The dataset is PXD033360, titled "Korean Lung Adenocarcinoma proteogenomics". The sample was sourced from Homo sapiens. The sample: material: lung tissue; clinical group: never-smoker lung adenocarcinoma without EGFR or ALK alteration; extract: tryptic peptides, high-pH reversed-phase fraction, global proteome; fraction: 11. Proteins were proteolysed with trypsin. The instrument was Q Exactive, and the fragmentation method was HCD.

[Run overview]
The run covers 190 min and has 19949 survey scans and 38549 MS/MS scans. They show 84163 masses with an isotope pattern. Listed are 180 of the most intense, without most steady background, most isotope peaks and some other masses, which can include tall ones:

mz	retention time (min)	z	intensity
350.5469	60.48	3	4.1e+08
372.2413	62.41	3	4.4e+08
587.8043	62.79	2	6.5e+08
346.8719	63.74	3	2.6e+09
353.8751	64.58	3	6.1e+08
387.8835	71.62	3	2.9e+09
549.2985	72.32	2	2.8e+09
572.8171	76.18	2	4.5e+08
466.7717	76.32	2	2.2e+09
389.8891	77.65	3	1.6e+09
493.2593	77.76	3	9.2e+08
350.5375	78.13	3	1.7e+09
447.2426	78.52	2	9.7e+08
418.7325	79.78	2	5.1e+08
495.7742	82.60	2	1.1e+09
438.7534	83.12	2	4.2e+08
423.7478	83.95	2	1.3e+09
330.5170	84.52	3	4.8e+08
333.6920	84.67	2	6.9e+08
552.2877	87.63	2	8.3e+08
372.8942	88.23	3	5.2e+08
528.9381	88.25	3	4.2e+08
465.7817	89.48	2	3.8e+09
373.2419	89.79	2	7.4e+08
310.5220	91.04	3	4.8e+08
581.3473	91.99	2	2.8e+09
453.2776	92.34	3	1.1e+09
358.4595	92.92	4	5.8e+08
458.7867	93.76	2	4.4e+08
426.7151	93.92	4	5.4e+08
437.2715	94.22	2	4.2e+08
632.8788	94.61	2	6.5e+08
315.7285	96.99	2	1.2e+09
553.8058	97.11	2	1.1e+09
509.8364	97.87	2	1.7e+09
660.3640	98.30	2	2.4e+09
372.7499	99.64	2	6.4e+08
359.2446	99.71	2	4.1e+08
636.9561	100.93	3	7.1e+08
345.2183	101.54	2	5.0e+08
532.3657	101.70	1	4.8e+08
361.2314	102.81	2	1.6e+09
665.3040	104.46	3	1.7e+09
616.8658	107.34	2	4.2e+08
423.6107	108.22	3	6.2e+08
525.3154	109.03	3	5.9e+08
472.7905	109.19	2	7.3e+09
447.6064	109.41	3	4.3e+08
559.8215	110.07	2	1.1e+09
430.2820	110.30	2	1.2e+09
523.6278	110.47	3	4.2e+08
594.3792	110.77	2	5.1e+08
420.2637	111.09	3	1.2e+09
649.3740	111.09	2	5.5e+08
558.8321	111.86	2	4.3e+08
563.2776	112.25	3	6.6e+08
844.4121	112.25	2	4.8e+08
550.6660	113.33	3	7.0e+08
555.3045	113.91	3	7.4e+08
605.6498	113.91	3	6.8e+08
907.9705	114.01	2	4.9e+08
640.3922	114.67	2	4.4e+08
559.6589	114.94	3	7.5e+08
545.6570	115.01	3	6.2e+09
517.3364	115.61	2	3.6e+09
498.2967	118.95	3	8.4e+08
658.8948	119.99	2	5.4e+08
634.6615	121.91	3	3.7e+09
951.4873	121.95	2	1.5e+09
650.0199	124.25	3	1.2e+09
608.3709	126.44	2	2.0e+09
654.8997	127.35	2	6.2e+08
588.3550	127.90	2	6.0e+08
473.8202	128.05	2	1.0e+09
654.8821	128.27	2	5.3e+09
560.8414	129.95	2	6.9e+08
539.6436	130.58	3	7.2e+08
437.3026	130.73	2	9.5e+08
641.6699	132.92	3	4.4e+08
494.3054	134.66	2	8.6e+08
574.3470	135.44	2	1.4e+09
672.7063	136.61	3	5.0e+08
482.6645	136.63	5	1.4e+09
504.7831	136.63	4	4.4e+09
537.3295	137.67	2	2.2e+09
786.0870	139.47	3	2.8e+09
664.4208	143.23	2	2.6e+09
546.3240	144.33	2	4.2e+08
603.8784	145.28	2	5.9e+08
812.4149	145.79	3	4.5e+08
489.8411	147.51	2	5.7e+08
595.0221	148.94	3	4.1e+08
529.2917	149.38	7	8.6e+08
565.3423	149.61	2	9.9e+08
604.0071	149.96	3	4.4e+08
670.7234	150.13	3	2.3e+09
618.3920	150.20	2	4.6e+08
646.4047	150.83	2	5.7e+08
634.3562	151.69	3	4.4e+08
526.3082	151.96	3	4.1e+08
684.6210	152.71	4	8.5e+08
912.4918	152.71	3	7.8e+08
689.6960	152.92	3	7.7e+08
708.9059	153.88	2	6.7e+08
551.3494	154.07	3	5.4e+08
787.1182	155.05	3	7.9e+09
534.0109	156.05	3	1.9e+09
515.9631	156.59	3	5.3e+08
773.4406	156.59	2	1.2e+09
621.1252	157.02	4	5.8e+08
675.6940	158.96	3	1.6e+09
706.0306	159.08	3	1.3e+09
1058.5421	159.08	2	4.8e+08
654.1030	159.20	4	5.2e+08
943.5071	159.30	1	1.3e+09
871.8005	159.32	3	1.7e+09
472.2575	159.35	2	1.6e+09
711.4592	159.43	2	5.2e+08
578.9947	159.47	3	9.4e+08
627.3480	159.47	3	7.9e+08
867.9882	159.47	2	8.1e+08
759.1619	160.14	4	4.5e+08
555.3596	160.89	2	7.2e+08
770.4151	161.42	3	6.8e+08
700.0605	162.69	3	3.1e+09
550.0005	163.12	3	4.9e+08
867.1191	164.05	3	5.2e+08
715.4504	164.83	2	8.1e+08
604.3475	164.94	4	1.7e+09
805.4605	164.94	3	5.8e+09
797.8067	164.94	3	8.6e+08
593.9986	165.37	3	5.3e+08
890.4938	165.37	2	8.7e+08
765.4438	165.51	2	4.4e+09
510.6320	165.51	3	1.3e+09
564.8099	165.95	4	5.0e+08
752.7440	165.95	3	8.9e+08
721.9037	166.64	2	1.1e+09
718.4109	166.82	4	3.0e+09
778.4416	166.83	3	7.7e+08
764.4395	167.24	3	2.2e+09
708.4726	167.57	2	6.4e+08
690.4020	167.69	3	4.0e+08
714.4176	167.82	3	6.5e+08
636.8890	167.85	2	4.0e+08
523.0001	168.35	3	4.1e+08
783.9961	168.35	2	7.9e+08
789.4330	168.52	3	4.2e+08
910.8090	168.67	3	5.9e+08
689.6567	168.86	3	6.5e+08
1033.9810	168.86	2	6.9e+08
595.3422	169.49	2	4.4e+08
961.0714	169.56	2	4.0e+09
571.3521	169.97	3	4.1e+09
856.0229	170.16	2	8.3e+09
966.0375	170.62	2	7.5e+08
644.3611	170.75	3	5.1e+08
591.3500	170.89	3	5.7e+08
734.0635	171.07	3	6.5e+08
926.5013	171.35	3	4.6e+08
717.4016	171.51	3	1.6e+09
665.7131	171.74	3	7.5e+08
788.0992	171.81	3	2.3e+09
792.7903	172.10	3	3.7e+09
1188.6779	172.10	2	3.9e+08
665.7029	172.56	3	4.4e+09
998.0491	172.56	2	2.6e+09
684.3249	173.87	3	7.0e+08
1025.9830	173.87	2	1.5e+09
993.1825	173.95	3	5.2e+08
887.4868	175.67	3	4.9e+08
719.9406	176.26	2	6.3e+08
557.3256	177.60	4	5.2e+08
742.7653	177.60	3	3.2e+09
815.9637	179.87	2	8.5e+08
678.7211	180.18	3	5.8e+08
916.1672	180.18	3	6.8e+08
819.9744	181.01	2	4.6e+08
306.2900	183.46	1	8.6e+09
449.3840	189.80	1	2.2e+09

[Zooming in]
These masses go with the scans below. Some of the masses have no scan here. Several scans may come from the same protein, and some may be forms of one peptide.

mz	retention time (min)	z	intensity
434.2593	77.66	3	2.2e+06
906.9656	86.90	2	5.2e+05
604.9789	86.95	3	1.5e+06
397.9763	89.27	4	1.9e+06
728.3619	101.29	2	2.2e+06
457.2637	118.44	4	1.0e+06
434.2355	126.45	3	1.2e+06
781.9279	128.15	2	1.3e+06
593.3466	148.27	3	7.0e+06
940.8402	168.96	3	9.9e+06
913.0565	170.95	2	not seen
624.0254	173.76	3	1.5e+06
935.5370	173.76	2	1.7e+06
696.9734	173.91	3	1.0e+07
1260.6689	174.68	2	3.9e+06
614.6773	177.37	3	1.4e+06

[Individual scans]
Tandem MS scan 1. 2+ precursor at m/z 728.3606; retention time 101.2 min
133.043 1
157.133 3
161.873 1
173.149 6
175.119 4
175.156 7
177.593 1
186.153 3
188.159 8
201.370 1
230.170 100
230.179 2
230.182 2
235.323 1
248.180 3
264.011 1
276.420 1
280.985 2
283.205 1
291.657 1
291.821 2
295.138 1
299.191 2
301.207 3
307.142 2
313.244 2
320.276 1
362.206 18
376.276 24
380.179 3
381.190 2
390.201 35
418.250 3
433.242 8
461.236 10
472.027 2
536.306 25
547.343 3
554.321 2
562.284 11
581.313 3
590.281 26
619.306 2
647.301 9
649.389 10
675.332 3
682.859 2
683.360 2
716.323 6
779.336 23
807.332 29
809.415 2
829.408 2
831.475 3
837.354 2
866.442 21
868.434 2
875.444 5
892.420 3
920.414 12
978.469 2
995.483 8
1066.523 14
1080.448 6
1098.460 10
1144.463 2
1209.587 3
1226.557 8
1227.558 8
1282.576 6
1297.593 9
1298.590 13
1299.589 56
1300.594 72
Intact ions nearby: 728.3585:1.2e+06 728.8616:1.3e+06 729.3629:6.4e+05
Best hit: (+229.16)-C(+57.02)AQ(+0.98)GC(+57.02)IC(+57.02)K(+229.16) - high, 99%
Fragment annotation: 376.276 is y1 | 536.306 is y2 | 649.389 is y3 | 809.415 is y4 | 866.442 is y5 | 995.483 is y6 | 1066.523 is y7 | 390.201 is b1 | 461.236 is b2 | 590.281 is b3 | 647.301 is b4 | 807.332 is b5 | 920.414 is b6 | 1080.448 is b7 | 362.206 is a1 | 433.242 is a2 | 562.284 is a3 | 619.306 is a4 | 779.336 is a5 | 892.420 is a6 | 133.043 is C(cam) immonium | 230.170 is tag ion

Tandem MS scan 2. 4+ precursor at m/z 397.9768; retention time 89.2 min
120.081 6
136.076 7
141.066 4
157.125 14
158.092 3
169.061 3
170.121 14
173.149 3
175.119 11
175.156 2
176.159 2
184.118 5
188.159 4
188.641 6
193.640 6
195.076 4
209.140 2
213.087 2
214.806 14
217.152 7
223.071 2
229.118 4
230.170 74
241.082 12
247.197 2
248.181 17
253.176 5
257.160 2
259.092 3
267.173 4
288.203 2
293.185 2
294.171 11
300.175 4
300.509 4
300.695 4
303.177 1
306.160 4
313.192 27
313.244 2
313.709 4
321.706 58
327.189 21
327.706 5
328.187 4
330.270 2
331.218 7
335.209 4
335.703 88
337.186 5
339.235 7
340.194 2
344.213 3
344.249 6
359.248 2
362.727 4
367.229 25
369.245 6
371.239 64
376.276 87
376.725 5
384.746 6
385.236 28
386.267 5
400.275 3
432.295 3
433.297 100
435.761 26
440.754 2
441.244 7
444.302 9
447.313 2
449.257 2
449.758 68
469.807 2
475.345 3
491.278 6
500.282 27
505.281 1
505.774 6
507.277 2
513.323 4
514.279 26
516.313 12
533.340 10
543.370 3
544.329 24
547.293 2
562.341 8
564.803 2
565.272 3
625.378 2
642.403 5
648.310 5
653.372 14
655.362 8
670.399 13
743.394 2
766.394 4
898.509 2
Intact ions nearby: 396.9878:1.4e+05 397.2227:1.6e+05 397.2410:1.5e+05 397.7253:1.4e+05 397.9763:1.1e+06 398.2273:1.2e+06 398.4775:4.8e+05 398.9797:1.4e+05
Best hit: (+229.16)-RFHVEEEGK(+229.16) - high, 99%
Fragment annotation: 376.276 is y1 | 188.641 is y1++ | 433.297 is y2 | 217.152 is y2++ | 562.341 is y3 | 386.267 is b1 | 193.640 is b1++ | 533.340 is b2 | 267.173 is b2++ | 670.399 is b3 | 335.703 is b3++ | 385.236 is b4++ | 257.160 is b4+++ | 898.509 is b5 | 449.758 is b5++ | 300.175 is b5+++ | 514.279 is b6++ | 359.248 is y1-NH3 | 544.329 is y3-H2O | 337.186 is y4-H2O++ | 516.313 is b2-NH3 | 653.372 is b3-NH3 | 327.189 is b3-NH3++ | 376.725 is b4-NH3++ | 440.754 is b5-H2O++ | 441.244 is b5-NH3++ | 642.403 is a3 | 229.118 is int VE | 241.082 is int EE-H2O | 259.092 is int EE | 120.081 is F immonium | 230.170 is tag ion | 300.509 is b5+++ isotope

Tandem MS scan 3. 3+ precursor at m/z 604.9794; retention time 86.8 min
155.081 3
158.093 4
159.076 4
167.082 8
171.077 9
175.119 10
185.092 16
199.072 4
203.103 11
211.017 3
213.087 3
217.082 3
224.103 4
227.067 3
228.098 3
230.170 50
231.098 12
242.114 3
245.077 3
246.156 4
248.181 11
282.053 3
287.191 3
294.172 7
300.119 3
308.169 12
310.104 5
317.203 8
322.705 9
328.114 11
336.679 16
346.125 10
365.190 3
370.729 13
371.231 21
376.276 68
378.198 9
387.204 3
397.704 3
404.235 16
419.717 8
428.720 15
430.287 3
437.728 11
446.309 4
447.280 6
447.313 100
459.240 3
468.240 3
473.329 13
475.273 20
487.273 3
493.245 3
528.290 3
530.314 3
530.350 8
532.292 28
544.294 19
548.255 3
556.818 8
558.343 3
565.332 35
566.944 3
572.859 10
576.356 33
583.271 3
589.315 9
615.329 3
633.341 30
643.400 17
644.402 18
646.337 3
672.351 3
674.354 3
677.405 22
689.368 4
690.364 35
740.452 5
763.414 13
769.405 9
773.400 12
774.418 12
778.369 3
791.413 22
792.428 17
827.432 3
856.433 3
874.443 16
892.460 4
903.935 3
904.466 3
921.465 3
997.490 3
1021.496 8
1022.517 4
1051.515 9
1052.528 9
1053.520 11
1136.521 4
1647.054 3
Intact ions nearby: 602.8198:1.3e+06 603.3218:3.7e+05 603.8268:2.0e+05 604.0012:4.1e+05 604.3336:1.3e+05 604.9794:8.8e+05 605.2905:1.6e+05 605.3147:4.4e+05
Best hit: (+229.16)-SSAGTGTTEDTEAK(+229.16) - high, 99%
Fragment annotation: 376.276 is y1 | 447.313 is y2 | 576.356 is y3 | 677.405 is y4 | 792.428 is y5 | 921.465 is y6 | 1022.517 is y7 | 317.203 is b1 | 404.235 is b2 | 475.273 is b3 | 532.292 is b4 | 633.341 is b5 | 690.364 is b6 | 791.413 is b7 | 892.460 is b8 | 1021.496 is b9 | 1136.521 is b10 | 430.287 is y2-NH3 | 558.343 is y3-H2O | 774.418 is y5-H2O | 615.329 is b5-H2O | 672.351 is b6-H2O | 773.400 is b7-H2O | 874.443 is b8-H2O | 447.280 is a3 | 763.414 is a7 | 159.076 is int SA | 185.092 is int TT-H2O | 199.072 is int DT-H2O | 203.103 is int TT | 213.087 is int TE-H2O | 217.082 is int DT | 227.067 is int ED-H2O | 231.098 is int TE | 245.077 is int ED | 328.114 is int TED-H2O | 346.125 is int TED | 230.170 is tag ion

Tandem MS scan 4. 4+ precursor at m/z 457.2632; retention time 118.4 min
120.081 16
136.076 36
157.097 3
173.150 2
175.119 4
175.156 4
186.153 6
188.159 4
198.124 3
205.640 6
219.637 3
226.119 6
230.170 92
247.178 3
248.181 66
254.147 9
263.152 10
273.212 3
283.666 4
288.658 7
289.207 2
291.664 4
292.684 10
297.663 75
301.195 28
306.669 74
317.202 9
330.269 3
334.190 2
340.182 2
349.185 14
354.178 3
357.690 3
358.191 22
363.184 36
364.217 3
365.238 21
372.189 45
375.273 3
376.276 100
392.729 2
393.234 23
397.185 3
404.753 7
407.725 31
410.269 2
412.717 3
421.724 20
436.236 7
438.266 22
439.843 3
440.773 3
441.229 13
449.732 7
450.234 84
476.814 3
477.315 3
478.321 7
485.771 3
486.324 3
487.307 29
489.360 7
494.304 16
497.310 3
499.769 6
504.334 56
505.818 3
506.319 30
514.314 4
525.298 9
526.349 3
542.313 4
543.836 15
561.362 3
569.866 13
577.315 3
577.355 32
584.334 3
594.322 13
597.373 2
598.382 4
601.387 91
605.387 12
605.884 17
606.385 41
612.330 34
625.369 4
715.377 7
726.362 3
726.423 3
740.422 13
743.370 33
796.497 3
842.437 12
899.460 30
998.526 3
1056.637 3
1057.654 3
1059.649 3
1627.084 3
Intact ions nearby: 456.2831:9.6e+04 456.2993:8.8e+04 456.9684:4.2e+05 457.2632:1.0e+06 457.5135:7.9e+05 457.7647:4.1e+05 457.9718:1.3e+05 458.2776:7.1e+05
Best hit: (+229.16)-AHSSMVGVNLPQK(+229.16) - high, 99%
Fragment annotation: 376.276 is y1 | 504.334 is y2 | 601.387 is y3 | 301.195 is y3++ | 438.266 is b2 | 219.637 is b2++ | 525.298 is b3 | 263.152 is b3++ | 612.330 is b4 | 306.669 is b4++ | 743.370 is b5 | 372.189 is b5++ | 842.437 is b6 | 421.724 is b6++ | 899.460 is b7 | 450.234 is b7++ | 998.526 is b8 | 499.769 is b8++ | 486.324 is y2-H2O | 487.307 is y2-NH3 | 292.684 is y3-NH3++ | 254.147 is b3-H2O++ | 594.322 is b4-H2O | 297.663 is b4-H2O++ | 363.184 is b5-H2O++ | 412.717 is b6-H2O++ | 441.229 is b7-H2O++ | 273.212 is a1 | 410.269 is a2 | 584.334 is a4 | 715.377 is a5 | 157.097 is int VG | 198.124 is int PQ-CO | 226.119 is int PQ | 230.170 is tag ion

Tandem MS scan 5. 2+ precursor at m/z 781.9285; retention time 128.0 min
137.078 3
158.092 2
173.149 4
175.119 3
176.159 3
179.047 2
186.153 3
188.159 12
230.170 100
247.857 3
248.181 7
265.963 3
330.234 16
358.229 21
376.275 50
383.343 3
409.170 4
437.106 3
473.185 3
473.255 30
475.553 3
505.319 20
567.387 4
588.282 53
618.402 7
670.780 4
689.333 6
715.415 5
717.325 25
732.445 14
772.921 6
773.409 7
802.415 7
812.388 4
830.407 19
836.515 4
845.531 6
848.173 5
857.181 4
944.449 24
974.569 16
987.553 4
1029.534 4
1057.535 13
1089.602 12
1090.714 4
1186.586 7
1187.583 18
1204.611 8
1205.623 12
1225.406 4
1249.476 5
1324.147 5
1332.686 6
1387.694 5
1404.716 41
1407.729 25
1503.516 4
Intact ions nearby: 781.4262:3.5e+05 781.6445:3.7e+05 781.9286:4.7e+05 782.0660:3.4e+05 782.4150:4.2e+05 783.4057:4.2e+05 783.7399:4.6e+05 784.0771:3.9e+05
Best hit: (+229.16)-QDDELNLEK(+229.16) picked at isotope +1 - high, 99%
Fragment annotation: 376.275 is y1 | 505.319 is y2 | 618.402 is y3 | 732.445 is y4 | 845.531 is y5 | 974.569 is y6 | 1089.602 is y7 | 358.229 is b1 | 473.255 is b2 | 588.282 is b3 | 717.325 is b4 | 830.407 is b5 | 944.449 is b6 | 1057.535 is b7 | 1186.586 is b8 | 715.415 is y4-NH3 | 330.234 is a1 | 689.333 is a4 | 802.415 is a5 | 1029.534 is a7 | 772.921 is precursor-NH3++ | 473.185 is int DDEL | 230.170 is tag ion | 1187.583 is b8 isotope

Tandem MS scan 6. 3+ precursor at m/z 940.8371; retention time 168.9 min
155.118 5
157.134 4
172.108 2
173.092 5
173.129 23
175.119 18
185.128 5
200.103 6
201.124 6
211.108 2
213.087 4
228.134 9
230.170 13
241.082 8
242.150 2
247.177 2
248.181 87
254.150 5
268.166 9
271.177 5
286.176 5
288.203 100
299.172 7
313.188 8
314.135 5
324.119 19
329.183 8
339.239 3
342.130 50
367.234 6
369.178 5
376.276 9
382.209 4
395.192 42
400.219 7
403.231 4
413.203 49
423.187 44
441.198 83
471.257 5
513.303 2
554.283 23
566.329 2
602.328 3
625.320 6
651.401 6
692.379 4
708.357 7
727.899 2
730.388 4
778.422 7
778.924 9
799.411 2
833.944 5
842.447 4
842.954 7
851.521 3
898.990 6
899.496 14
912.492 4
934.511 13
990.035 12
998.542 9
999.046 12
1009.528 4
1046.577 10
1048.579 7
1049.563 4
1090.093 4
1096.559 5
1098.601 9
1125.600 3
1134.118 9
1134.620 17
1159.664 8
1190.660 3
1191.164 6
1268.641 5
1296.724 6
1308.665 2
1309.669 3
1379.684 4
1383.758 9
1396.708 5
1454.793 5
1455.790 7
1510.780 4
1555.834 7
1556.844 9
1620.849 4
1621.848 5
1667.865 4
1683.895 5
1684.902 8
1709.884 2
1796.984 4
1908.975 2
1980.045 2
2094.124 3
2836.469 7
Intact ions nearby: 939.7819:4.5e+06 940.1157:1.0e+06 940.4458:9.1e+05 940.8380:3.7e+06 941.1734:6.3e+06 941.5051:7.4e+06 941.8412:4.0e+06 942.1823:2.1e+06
Best hit: (+229.16)-EETVLATVQALQTASHLS(-18.01)QQADLR - low, 40%
Fragment annotation: 175.119 is y1 | 288.203 is y2 | 403.231 is y3 | 602.328 is y5 | 730.388 is y6 | 799.411 is y7 | 912.492 is y8 | 1049.563 is y9 | 1308.665 is y12 | 1620.849 is y15 | 778.422 is y22+++ | 271.177 is y2-NH3 | 230.170 is tag ion | 1309.669 is y12 isotope | 1621.848 is y15 isotope

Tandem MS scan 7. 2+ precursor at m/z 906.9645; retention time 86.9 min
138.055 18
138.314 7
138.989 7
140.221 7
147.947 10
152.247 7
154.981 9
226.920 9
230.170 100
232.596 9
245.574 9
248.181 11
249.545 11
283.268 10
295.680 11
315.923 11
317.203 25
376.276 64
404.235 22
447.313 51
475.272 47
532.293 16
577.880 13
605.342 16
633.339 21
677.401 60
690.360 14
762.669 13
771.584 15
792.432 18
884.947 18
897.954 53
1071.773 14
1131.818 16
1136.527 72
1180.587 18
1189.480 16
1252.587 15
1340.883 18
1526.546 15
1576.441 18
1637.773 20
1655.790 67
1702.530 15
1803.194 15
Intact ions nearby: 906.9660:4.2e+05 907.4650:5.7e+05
The same neutral mass as scan 3, at another charge and at about the same time. Shared peaks include that scan's b4, b5, b6, b10, y1, y2, y4 and y5.
Best hit: (+229.16)-SSAGTGTTEDTEAK(+229.16) - high, 99%
Fragment annotation: 376.276 is y1 | 447.313 is y2 | 677.401 is y4 | 792.432 is y5 | 1180.587 is y9 | 317.203 is b1 | 404.235 is b2 | 475.272 is b3 | 532.293 is b4 | 633.339 is b5 | 690.360 is b6 | 1136.527 is b10 | 605.342 is a5 | 897.954 is precursor-H2O++ | 230.170 is tag ion

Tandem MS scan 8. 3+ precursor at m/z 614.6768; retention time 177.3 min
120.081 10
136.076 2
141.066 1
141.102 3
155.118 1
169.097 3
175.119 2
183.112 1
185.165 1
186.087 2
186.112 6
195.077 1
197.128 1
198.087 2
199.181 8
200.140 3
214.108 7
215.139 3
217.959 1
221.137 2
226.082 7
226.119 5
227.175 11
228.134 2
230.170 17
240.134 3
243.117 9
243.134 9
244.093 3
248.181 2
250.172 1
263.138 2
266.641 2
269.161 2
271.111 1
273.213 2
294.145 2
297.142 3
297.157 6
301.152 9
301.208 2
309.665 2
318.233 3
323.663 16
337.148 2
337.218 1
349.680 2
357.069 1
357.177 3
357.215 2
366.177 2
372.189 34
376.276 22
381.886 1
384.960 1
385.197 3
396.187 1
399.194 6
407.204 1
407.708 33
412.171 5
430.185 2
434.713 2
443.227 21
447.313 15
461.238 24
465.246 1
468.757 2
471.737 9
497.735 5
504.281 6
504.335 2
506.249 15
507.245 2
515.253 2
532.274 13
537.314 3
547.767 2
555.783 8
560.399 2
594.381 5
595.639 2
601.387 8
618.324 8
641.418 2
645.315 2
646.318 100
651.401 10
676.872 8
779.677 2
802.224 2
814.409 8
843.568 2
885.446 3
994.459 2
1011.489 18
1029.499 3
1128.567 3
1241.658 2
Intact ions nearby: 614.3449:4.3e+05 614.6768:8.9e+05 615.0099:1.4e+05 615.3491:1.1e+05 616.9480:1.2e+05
Best hit: (+229.16)-AC(+57.02)ANPAAGSVILLENL - fairly high, 90%
Fragment annotation: 301.208 is b1 | 461.238 is b2 | 532.274 is b3 | 646.318 is b4 | 814.409 is b6 | 885.446 is b7 | 1029.499 is b9 | 1128.567 is b10 | 1241.658 is b11 | 228.134 is y2-H2O | 357.177 is y3-H2O | 443.227 is b2-H2O | 1011.489 is b9-H2O | 273.213 is a1 | 504.281 is a3 | 618.324 is a4 | 240.134 is int PAA | 297.157 is int PAAG | 357.215 is int GSVI | 230.170 is tag ion

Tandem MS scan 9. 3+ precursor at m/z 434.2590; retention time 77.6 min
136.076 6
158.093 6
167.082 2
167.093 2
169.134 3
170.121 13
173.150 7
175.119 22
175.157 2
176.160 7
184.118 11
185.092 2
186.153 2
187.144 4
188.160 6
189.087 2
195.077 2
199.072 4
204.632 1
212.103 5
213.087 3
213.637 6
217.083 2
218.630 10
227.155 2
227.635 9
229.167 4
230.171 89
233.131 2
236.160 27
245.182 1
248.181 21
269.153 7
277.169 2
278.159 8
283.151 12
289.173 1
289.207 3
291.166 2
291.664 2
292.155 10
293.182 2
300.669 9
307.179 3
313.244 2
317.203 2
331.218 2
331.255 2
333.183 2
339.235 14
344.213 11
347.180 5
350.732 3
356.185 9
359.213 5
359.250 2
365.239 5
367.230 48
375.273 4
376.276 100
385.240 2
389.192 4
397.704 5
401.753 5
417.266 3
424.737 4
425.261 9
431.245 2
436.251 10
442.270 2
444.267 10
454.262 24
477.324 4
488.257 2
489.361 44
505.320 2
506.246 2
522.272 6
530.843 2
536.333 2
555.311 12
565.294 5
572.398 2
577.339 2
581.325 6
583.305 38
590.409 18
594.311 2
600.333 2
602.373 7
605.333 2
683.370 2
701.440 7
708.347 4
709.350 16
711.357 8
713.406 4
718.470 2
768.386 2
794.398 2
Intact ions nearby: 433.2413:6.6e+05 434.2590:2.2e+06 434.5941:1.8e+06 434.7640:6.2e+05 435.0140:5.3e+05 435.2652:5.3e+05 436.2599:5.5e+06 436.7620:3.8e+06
Best hit: (+229.16)-HSEQTLK(+229.16) - high, 99%
Fragment annotation: 376.276 is y1 | 489.361 is y2 | 245.182 is y2++ | 590.409 is y3 | 718.470 is y4 | 367.230 is b1 | 184.118 is b1++ | 454.262 is b2 | 227.635 is b2++ | 583.305 is b3 | 292.155 is b3++ | 711.357 is b4 | 356.185 is b4++ | 359.250 is y1-NH3 | 572.398 is y3-H2O | 701.440 is y4-NH3 | 350.732 is y4-H2O++ | 436.251 is b2-H2O | 218.630 is b2-H2O++ | 565.294 is b3-H2O | 283.151 is b3-H2O++ | 347.180 is b4-H2O++ | 794.398 is b5-H2O | 397.704 is b5-H2O++ | 339.235 is a1 | 555.311 is a3 | 683.370 is a4 | 189.087 is int SE-CO | 199.072 is int SE-H2O | 217.083 is int SE | 230.171 is tag ion

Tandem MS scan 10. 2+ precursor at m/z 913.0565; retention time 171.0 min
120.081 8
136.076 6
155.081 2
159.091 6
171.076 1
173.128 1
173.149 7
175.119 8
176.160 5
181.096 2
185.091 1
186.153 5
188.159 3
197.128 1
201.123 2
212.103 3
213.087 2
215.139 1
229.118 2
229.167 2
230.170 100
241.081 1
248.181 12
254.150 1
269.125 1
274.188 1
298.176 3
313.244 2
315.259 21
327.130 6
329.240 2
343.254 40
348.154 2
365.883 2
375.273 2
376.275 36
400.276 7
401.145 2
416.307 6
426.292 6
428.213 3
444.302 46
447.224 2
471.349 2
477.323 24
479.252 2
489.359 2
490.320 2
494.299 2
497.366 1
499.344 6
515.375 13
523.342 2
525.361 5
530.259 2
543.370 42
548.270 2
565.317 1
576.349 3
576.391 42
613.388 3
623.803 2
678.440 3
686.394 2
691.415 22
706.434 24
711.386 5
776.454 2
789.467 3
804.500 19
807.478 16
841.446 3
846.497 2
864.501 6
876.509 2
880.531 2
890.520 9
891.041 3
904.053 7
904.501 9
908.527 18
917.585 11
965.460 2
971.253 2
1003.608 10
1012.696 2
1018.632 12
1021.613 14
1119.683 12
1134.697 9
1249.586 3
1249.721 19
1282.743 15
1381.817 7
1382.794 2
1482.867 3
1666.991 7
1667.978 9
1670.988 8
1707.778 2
Best hit: (+229.16)-LTVYTTLIDVTK(+229.16) - high, 99%
Fragment annotation: 376.275 is y1 | 477.323 is y2 | 576.391 is y3 | 691.415 is y4 | 804.500 is y5 | 917.585 is y6 | 1018.632 is y7 | 1119.683 is y8 | 1282.743 is y9 | 1381.817 is y10 | 1482.867 is y11 | 343.254 is b1 | 444.302 is b2 | 543.370 is b3 | 706.434 is b4 | 807.478 is b5 | 908.527 is b6 | 1021.613 is b7 | 1134.697 is b8 | 1249.721 is b9 | 426.292 is b2-H2O | 525.361 is b3-H2O | 789.467 is b5-H2O | 890.520 is b6-H2O | 1003.608 is b7-H2O | 315.259 is a1 | 416.307 is a2 | 515.375 is a3 | 678.440 is a4 | 880.531 is a6 | 904.053 is precursor-H2O++ | 173.128 is int TV-CO | 197.128 is int TL-H2O | 201.123 is int TV | 215.139 is int TL | 229.118 is int ID | 479.252 is int YTTL | 136.076 is Y immonium | 230.170 is tag ion

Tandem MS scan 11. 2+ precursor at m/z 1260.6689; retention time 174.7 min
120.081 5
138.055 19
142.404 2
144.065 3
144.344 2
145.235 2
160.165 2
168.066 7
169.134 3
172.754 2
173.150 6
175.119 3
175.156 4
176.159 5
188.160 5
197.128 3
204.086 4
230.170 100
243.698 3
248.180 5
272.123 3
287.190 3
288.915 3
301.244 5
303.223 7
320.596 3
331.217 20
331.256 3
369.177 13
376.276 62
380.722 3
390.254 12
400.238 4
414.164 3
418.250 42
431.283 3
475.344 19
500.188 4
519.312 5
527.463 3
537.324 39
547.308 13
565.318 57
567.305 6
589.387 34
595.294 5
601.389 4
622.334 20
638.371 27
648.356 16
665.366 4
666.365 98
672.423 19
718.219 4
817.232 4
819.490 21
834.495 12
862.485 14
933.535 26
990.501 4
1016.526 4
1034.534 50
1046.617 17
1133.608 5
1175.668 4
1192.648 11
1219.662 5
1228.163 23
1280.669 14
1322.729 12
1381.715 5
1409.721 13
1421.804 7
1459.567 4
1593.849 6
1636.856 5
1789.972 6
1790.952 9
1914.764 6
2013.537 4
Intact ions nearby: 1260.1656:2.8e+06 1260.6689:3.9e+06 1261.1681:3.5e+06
Best hit: (+229.16)-TSFTPVGDVFELNFM(+15.99)NVK(+229.16) picked at isotope +1 - high, 99%
Fragment annotation: 376.276 is y1 | 475.344 is y2 | 589.387 is y3 | 331.217 is b1 | 418.250 is b2 | 565.318 is b3 | 666.365 is b4 | 862.485 is b6 | 1034.534 is b8 | 1133.608 is b9 | 1280.669 is b10 | 1409.721 is b11 | 1636.856 is b13 | 672.423 is y4-CH4SO | 819.490 is y5-CH4SO | 933.535 is y6-CH4SO | 1046.617 is y7-CH4SO | 1175.668 is y8-CH4SO | 1322.729 is y9-CH4SO | 1421.804 is y10-CH4SO | 1593.849 is y12-CH4SO | 1789.972 is y14-CH4SO | 400.238 is b2-H2O | 547.308 is b3-H2O | 648.356 is b4-H2O | 1016.526 is b8-H2O | 303.223 is a1 | 390.254 is a2 | 537.324 is a3 | 638.371 is a4 | 834.495 is a6 | 1381.715 is a11 | 1228.163 is precursor-CH4SO++ | 169.134 is int PV-CO | 197.128 is int PV | 272.123 is int VGD | 369.177 is int PVGD | 120.081 is F immonium | 230.170 is tag ion

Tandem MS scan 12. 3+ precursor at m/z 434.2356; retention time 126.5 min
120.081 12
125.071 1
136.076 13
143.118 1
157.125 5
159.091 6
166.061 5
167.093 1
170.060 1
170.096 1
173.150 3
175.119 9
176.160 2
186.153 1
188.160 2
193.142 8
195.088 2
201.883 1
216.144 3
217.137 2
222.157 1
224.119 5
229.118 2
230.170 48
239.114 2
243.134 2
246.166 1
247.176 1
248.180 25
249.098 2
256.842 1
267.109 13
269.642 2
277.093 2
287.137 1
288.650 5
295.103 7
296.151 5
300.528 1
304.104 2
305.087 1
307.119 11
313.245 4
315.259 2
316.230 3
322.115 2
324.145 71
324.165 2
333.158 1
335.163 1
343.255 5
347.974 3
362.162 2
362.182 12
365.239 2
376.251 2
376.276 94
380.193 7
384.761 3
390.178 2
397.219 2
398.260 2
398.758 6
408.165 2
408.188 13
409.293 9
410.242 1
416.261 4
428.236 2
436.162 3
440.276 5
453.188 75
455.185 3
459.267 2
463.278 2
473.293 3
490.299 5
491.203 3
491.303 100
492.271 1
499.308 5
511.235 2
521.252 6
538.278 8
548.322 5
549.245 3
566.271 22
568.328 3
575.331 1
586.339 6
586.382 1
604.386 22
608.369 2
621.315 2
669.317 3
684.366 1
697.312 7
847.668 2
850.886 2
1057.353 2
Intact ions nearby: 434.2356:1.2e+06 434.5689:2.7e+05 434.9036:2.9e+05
Best hit: WHELMLDK(+229.16) - high, 99%
Fragment annotation: 376.276 is y1 | 491.303 is y2 | 604.386 is y3 | 324.145 is b2 | 453.188 is b3 | 566.271 is b4 | 697.312 is b5 | 473.293 is y2-H2O | 586.382 is y3-H2O | 296.151 is a2 | 538.278 is a4 | 669.317 is a5 | 428.236 is precursor-H2O+++ | 229.118 is int LD | 239.114 is int HE-CO | 243.134 is int EL | 249.098 is int HE-H2O | 267.109 is int HE | 362.182 is int HEL-H2O | 380.193 is int HEL | 511.235 is int HELM | 159.091 is W immonium | 230.170 is tag ion

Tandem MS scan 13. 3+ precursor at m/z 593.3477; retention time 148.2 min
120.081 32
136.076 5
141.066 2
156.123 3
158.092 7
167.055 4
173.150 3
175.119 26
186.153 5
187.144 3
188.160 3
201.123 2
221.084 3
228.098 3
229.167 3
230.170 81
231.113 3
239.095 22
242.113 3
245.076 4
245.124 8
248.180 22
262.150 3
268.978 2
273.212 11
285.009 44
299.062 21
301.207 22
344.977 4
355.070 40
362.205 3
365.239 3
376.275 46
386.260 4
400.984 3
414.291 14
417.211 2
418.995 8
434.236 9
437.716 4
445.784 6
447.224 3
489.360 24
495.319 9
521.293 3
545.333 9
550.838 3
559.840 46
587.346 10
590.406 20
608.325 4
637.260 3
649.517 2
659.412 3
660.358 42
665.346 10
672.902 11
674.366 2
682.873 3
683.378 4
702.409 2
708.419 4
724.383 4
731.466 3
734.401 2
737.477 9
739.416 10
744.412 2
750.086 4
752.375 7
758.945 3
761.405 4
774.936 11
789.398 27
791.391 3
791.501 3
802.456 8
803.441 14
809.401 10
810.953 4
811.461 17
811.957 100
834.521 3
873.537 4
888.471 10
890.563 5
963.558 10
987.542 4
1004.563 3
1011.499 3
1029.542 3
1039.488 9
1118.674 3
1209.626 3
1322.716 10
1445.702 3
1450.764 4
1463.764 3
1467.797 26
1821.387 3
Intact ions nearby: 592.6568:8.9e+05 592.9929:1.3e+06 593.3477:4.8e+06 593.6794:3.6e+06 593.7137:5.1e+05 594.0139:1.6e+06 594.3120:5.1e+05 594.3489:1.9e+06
Best hit: (+229.16)-ALMDEVVK(+229.16)ATSR - high, 99%
Fragment annotation: 175.119 is y1 | 262.150 is y2 | 434.236 is y4 | 791.501 is y5 | 890.563 is y6 | 445.784 is y6++ | 495.319 is y7++ | 1118.674 is y8 | 559.840 is y8++ | 682.873 is y10++ | 739.416 is y11++ | 301.207 is b1 | 414.291 is b2 | 545.333 is b3 | 660.358 is b4 | 789.398 is b5 | 888.471 is b6 | 987.542 is b7 | 672.902 is b8++ | 708.419 is b9++ | 758.945 is b10++ | 802.456 is b11++ | 158.092 is y1-NH3 | 245.124 is y2-NH3 | 417.211 is y4-NH3 | 873.537 is y6-NH3 | 550.838 is y8-H2O++ | 674.366 is y10-NH3++ | 273.212 is a1 | 761.405 is a5 | 587.346 is precursor-H2O+++ | 230.170 is tag ion | 683.378 is y10++ isotope

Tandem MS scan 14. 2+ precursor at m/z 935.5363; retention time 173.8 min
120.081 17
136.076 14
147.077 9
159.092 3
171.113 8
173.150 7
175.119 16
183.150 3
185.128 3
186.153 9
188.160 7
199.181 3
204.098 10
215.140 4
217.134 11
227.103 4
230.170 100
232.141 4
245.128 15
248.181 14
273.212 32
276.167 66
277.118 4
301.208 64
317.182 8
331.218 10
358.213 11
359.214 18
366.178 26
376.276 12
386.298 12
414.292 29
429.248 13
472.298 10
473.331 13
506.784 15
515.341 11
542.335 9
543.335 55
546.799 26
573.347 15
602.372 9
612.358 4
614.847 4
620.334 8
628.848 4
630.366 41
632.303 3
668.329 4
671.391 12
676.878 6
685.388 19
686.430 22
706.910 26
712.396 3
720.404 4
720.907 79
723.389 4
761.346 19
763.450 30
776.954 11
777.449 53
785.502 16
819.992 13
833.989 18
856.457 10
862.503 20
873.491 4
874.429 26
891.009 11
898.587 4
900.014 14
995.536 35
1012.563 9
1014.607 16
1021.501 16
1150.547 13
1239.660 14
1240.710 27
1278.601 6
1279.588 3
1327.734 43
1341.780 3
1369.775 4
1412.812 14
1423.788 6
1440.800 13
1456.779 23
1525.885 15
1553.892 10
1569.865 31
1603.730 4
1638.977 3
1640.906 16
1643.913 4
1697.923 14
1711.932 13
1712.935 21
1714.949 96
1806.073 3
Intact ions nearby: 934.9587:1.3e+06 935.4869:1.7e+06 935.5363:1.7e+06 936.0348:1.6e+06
Best hit: (+229.16)-ALESPERPFLAILGGA - high, 99%
Fragment annotation: 147.077 is y2 | 204.098 is y3 | 317.182 is y4 | 1014.607 is y10 | 1240.710 is y12 | 1327.734 is y13 | 1456.779 is y14 | 1569.865 is y15 | 301.208 is b1 | 414.292 is b2 | 543.335 is b3 | 630.366 is b4 | 856.457 is b6 | 1012.563 is b7 | 628.848 is b9++ | 1369.775 is b10 | 685.388 is b10++ | 1440.800 is b11 | 720.907 is b11++ | 1553.892 is b12 | 777.449 is b12++ | 833.989 is b13++ | 862.503 is b14++ | 891.009 is b15++ | 612.358 is b4-H2O | 995.536 is b7-NH3 | 546.799 is b8-NH3++ | 1239.660 is b9-NH3 | 620.334 is b9-NH3++ | 676.878 is b10-NH3++ | 1423.788 is b11-NH3 | 712.396 is b11-NH3++ | 273.212 is a1 | 386.298 is a2 | 515.341 is a3 | 602.372 is a4 | 1341.780 is a10 | 1412.812 is a11 | 171.113 is int LG | 185.128 is int LA | 217.134 is int PF-CO | 227.103 is int PE | 245.128 is int PF | 358.213 is int PFL | 429.248 is int PFLA | 542.335 is int PFLAI | 120.081 is F immonium | 230.170 is tag ion

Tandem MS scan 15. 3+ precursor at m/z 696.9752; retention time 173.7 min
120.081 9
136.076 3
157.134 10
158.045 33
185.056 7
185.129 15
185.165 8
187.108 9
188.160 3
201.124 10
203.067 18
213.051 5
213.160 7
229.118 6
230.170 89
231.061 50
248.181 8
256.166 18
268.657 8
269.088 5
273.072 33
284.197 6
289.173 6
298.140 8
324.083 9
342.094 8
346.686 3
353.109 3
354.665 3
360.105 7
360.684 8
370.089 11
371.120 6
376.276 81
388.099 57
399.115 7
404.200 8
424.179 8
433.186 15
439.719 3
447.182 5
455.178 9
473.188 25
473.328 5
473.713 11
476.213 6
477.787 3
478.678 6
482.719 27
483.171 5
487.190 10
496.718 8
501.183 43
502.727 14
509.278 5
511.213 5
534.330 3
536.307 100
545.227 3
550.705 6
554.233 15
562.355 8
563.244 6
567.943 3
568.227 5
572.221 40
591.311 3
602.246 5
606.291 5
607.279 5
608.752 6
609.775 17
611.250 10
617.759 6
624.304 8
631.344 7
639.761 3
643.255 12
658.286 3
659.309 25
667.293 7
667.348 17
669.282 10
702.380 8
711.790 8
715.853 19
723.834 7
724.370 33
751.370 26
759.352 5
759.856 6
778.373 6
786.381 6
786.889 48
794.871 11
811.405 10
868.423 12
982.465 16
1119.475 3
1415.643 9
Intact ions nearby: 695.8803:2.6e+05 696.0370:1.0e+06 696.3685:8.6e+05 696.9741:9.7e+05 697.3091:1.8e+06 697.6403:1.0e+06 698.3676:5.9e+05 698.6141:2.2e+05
Best hit: no reliable match

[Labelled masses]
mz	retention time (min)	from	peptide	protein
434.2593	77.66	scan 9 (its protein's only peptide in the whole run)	(+229.16)-HSEQTLK(+229.16)	AMZ2 (rests on one peptide)
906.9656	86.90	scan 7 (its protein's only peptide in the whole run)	(+229.16)-SSAGTGTTEDTEAK(+229.16)	SARNP (rests on one peptide)
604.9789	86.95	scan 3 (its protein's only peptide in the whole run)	(+229.16)-SSAGTGTTEDTEAK(+229.16)	SARNP (rests on one peptide)
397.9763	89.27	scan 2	(+229.16)-RFHVEEEGK(+229.16)	PGK1 (or a close relative)
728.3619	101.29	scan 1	(+229.16)-C(+57.02)AQ(+0.98)GC(+57.02)IC(+57.02)K(+229.16)	MT2A (or a close relative)
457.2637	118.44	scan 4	(+229.16)-AHSSMVGVNLPQK(+229.16)	PGK1
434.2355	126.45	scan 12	WHELMLDK(+229.16)	ASAH1
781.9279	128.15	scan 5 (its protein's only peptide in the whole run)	(+229.16)-QDDELNLEK(+229.16) picked at isotope +1	NOSTRIN (rests on one peptide)
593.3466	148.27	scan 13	(+229.16)-ALMDEVVK(+229.16)ATSR	PGK1
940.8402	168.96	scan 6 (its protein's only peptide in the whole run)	(+229.16)-EETVLATVQALQTASHLS(-18.01)QQADLR (only a guess)	RPN2, if the peptide is right (rests on one peptide)
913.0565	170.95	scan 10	(+229.16)-LTVYTTLIDVTK(+229.16)	ASAH1
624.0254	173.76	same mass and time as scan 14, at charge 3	(+229.16)-ALESPERPFLAILGGA	PGK1
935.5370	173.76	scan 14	(+229.16)-ALESPERPFLAILGGA	PGK1
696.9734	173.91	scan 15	unassigned	-
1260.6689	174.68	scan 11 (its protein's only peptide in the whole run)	(+229.16)-TSFTPVGDVFELNFM(+15.99)NVK(+229.16) picked at isotope +1	RPN2 (rests on one peptide)
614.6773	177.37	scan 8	(+229.16)-AC(+57.02)ANPAAGSVILLENL	PGK1

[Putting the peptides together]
- Scans 2, 4, 8, 13 and 14: 5 peptides of Phosphoglycerate kinase 1 (PGK1, P00558). These scans cover residues 107-131, 172-184, 200-215 and 354-365 of its 417 residues. 1 of the peptides could also come from a close relative.
- Scans 10 and 12: 2 peptides of Acid ceramidase (ASAH1, Q13510). These scans cover residues 62-69 and 367-378 of its 395 residues.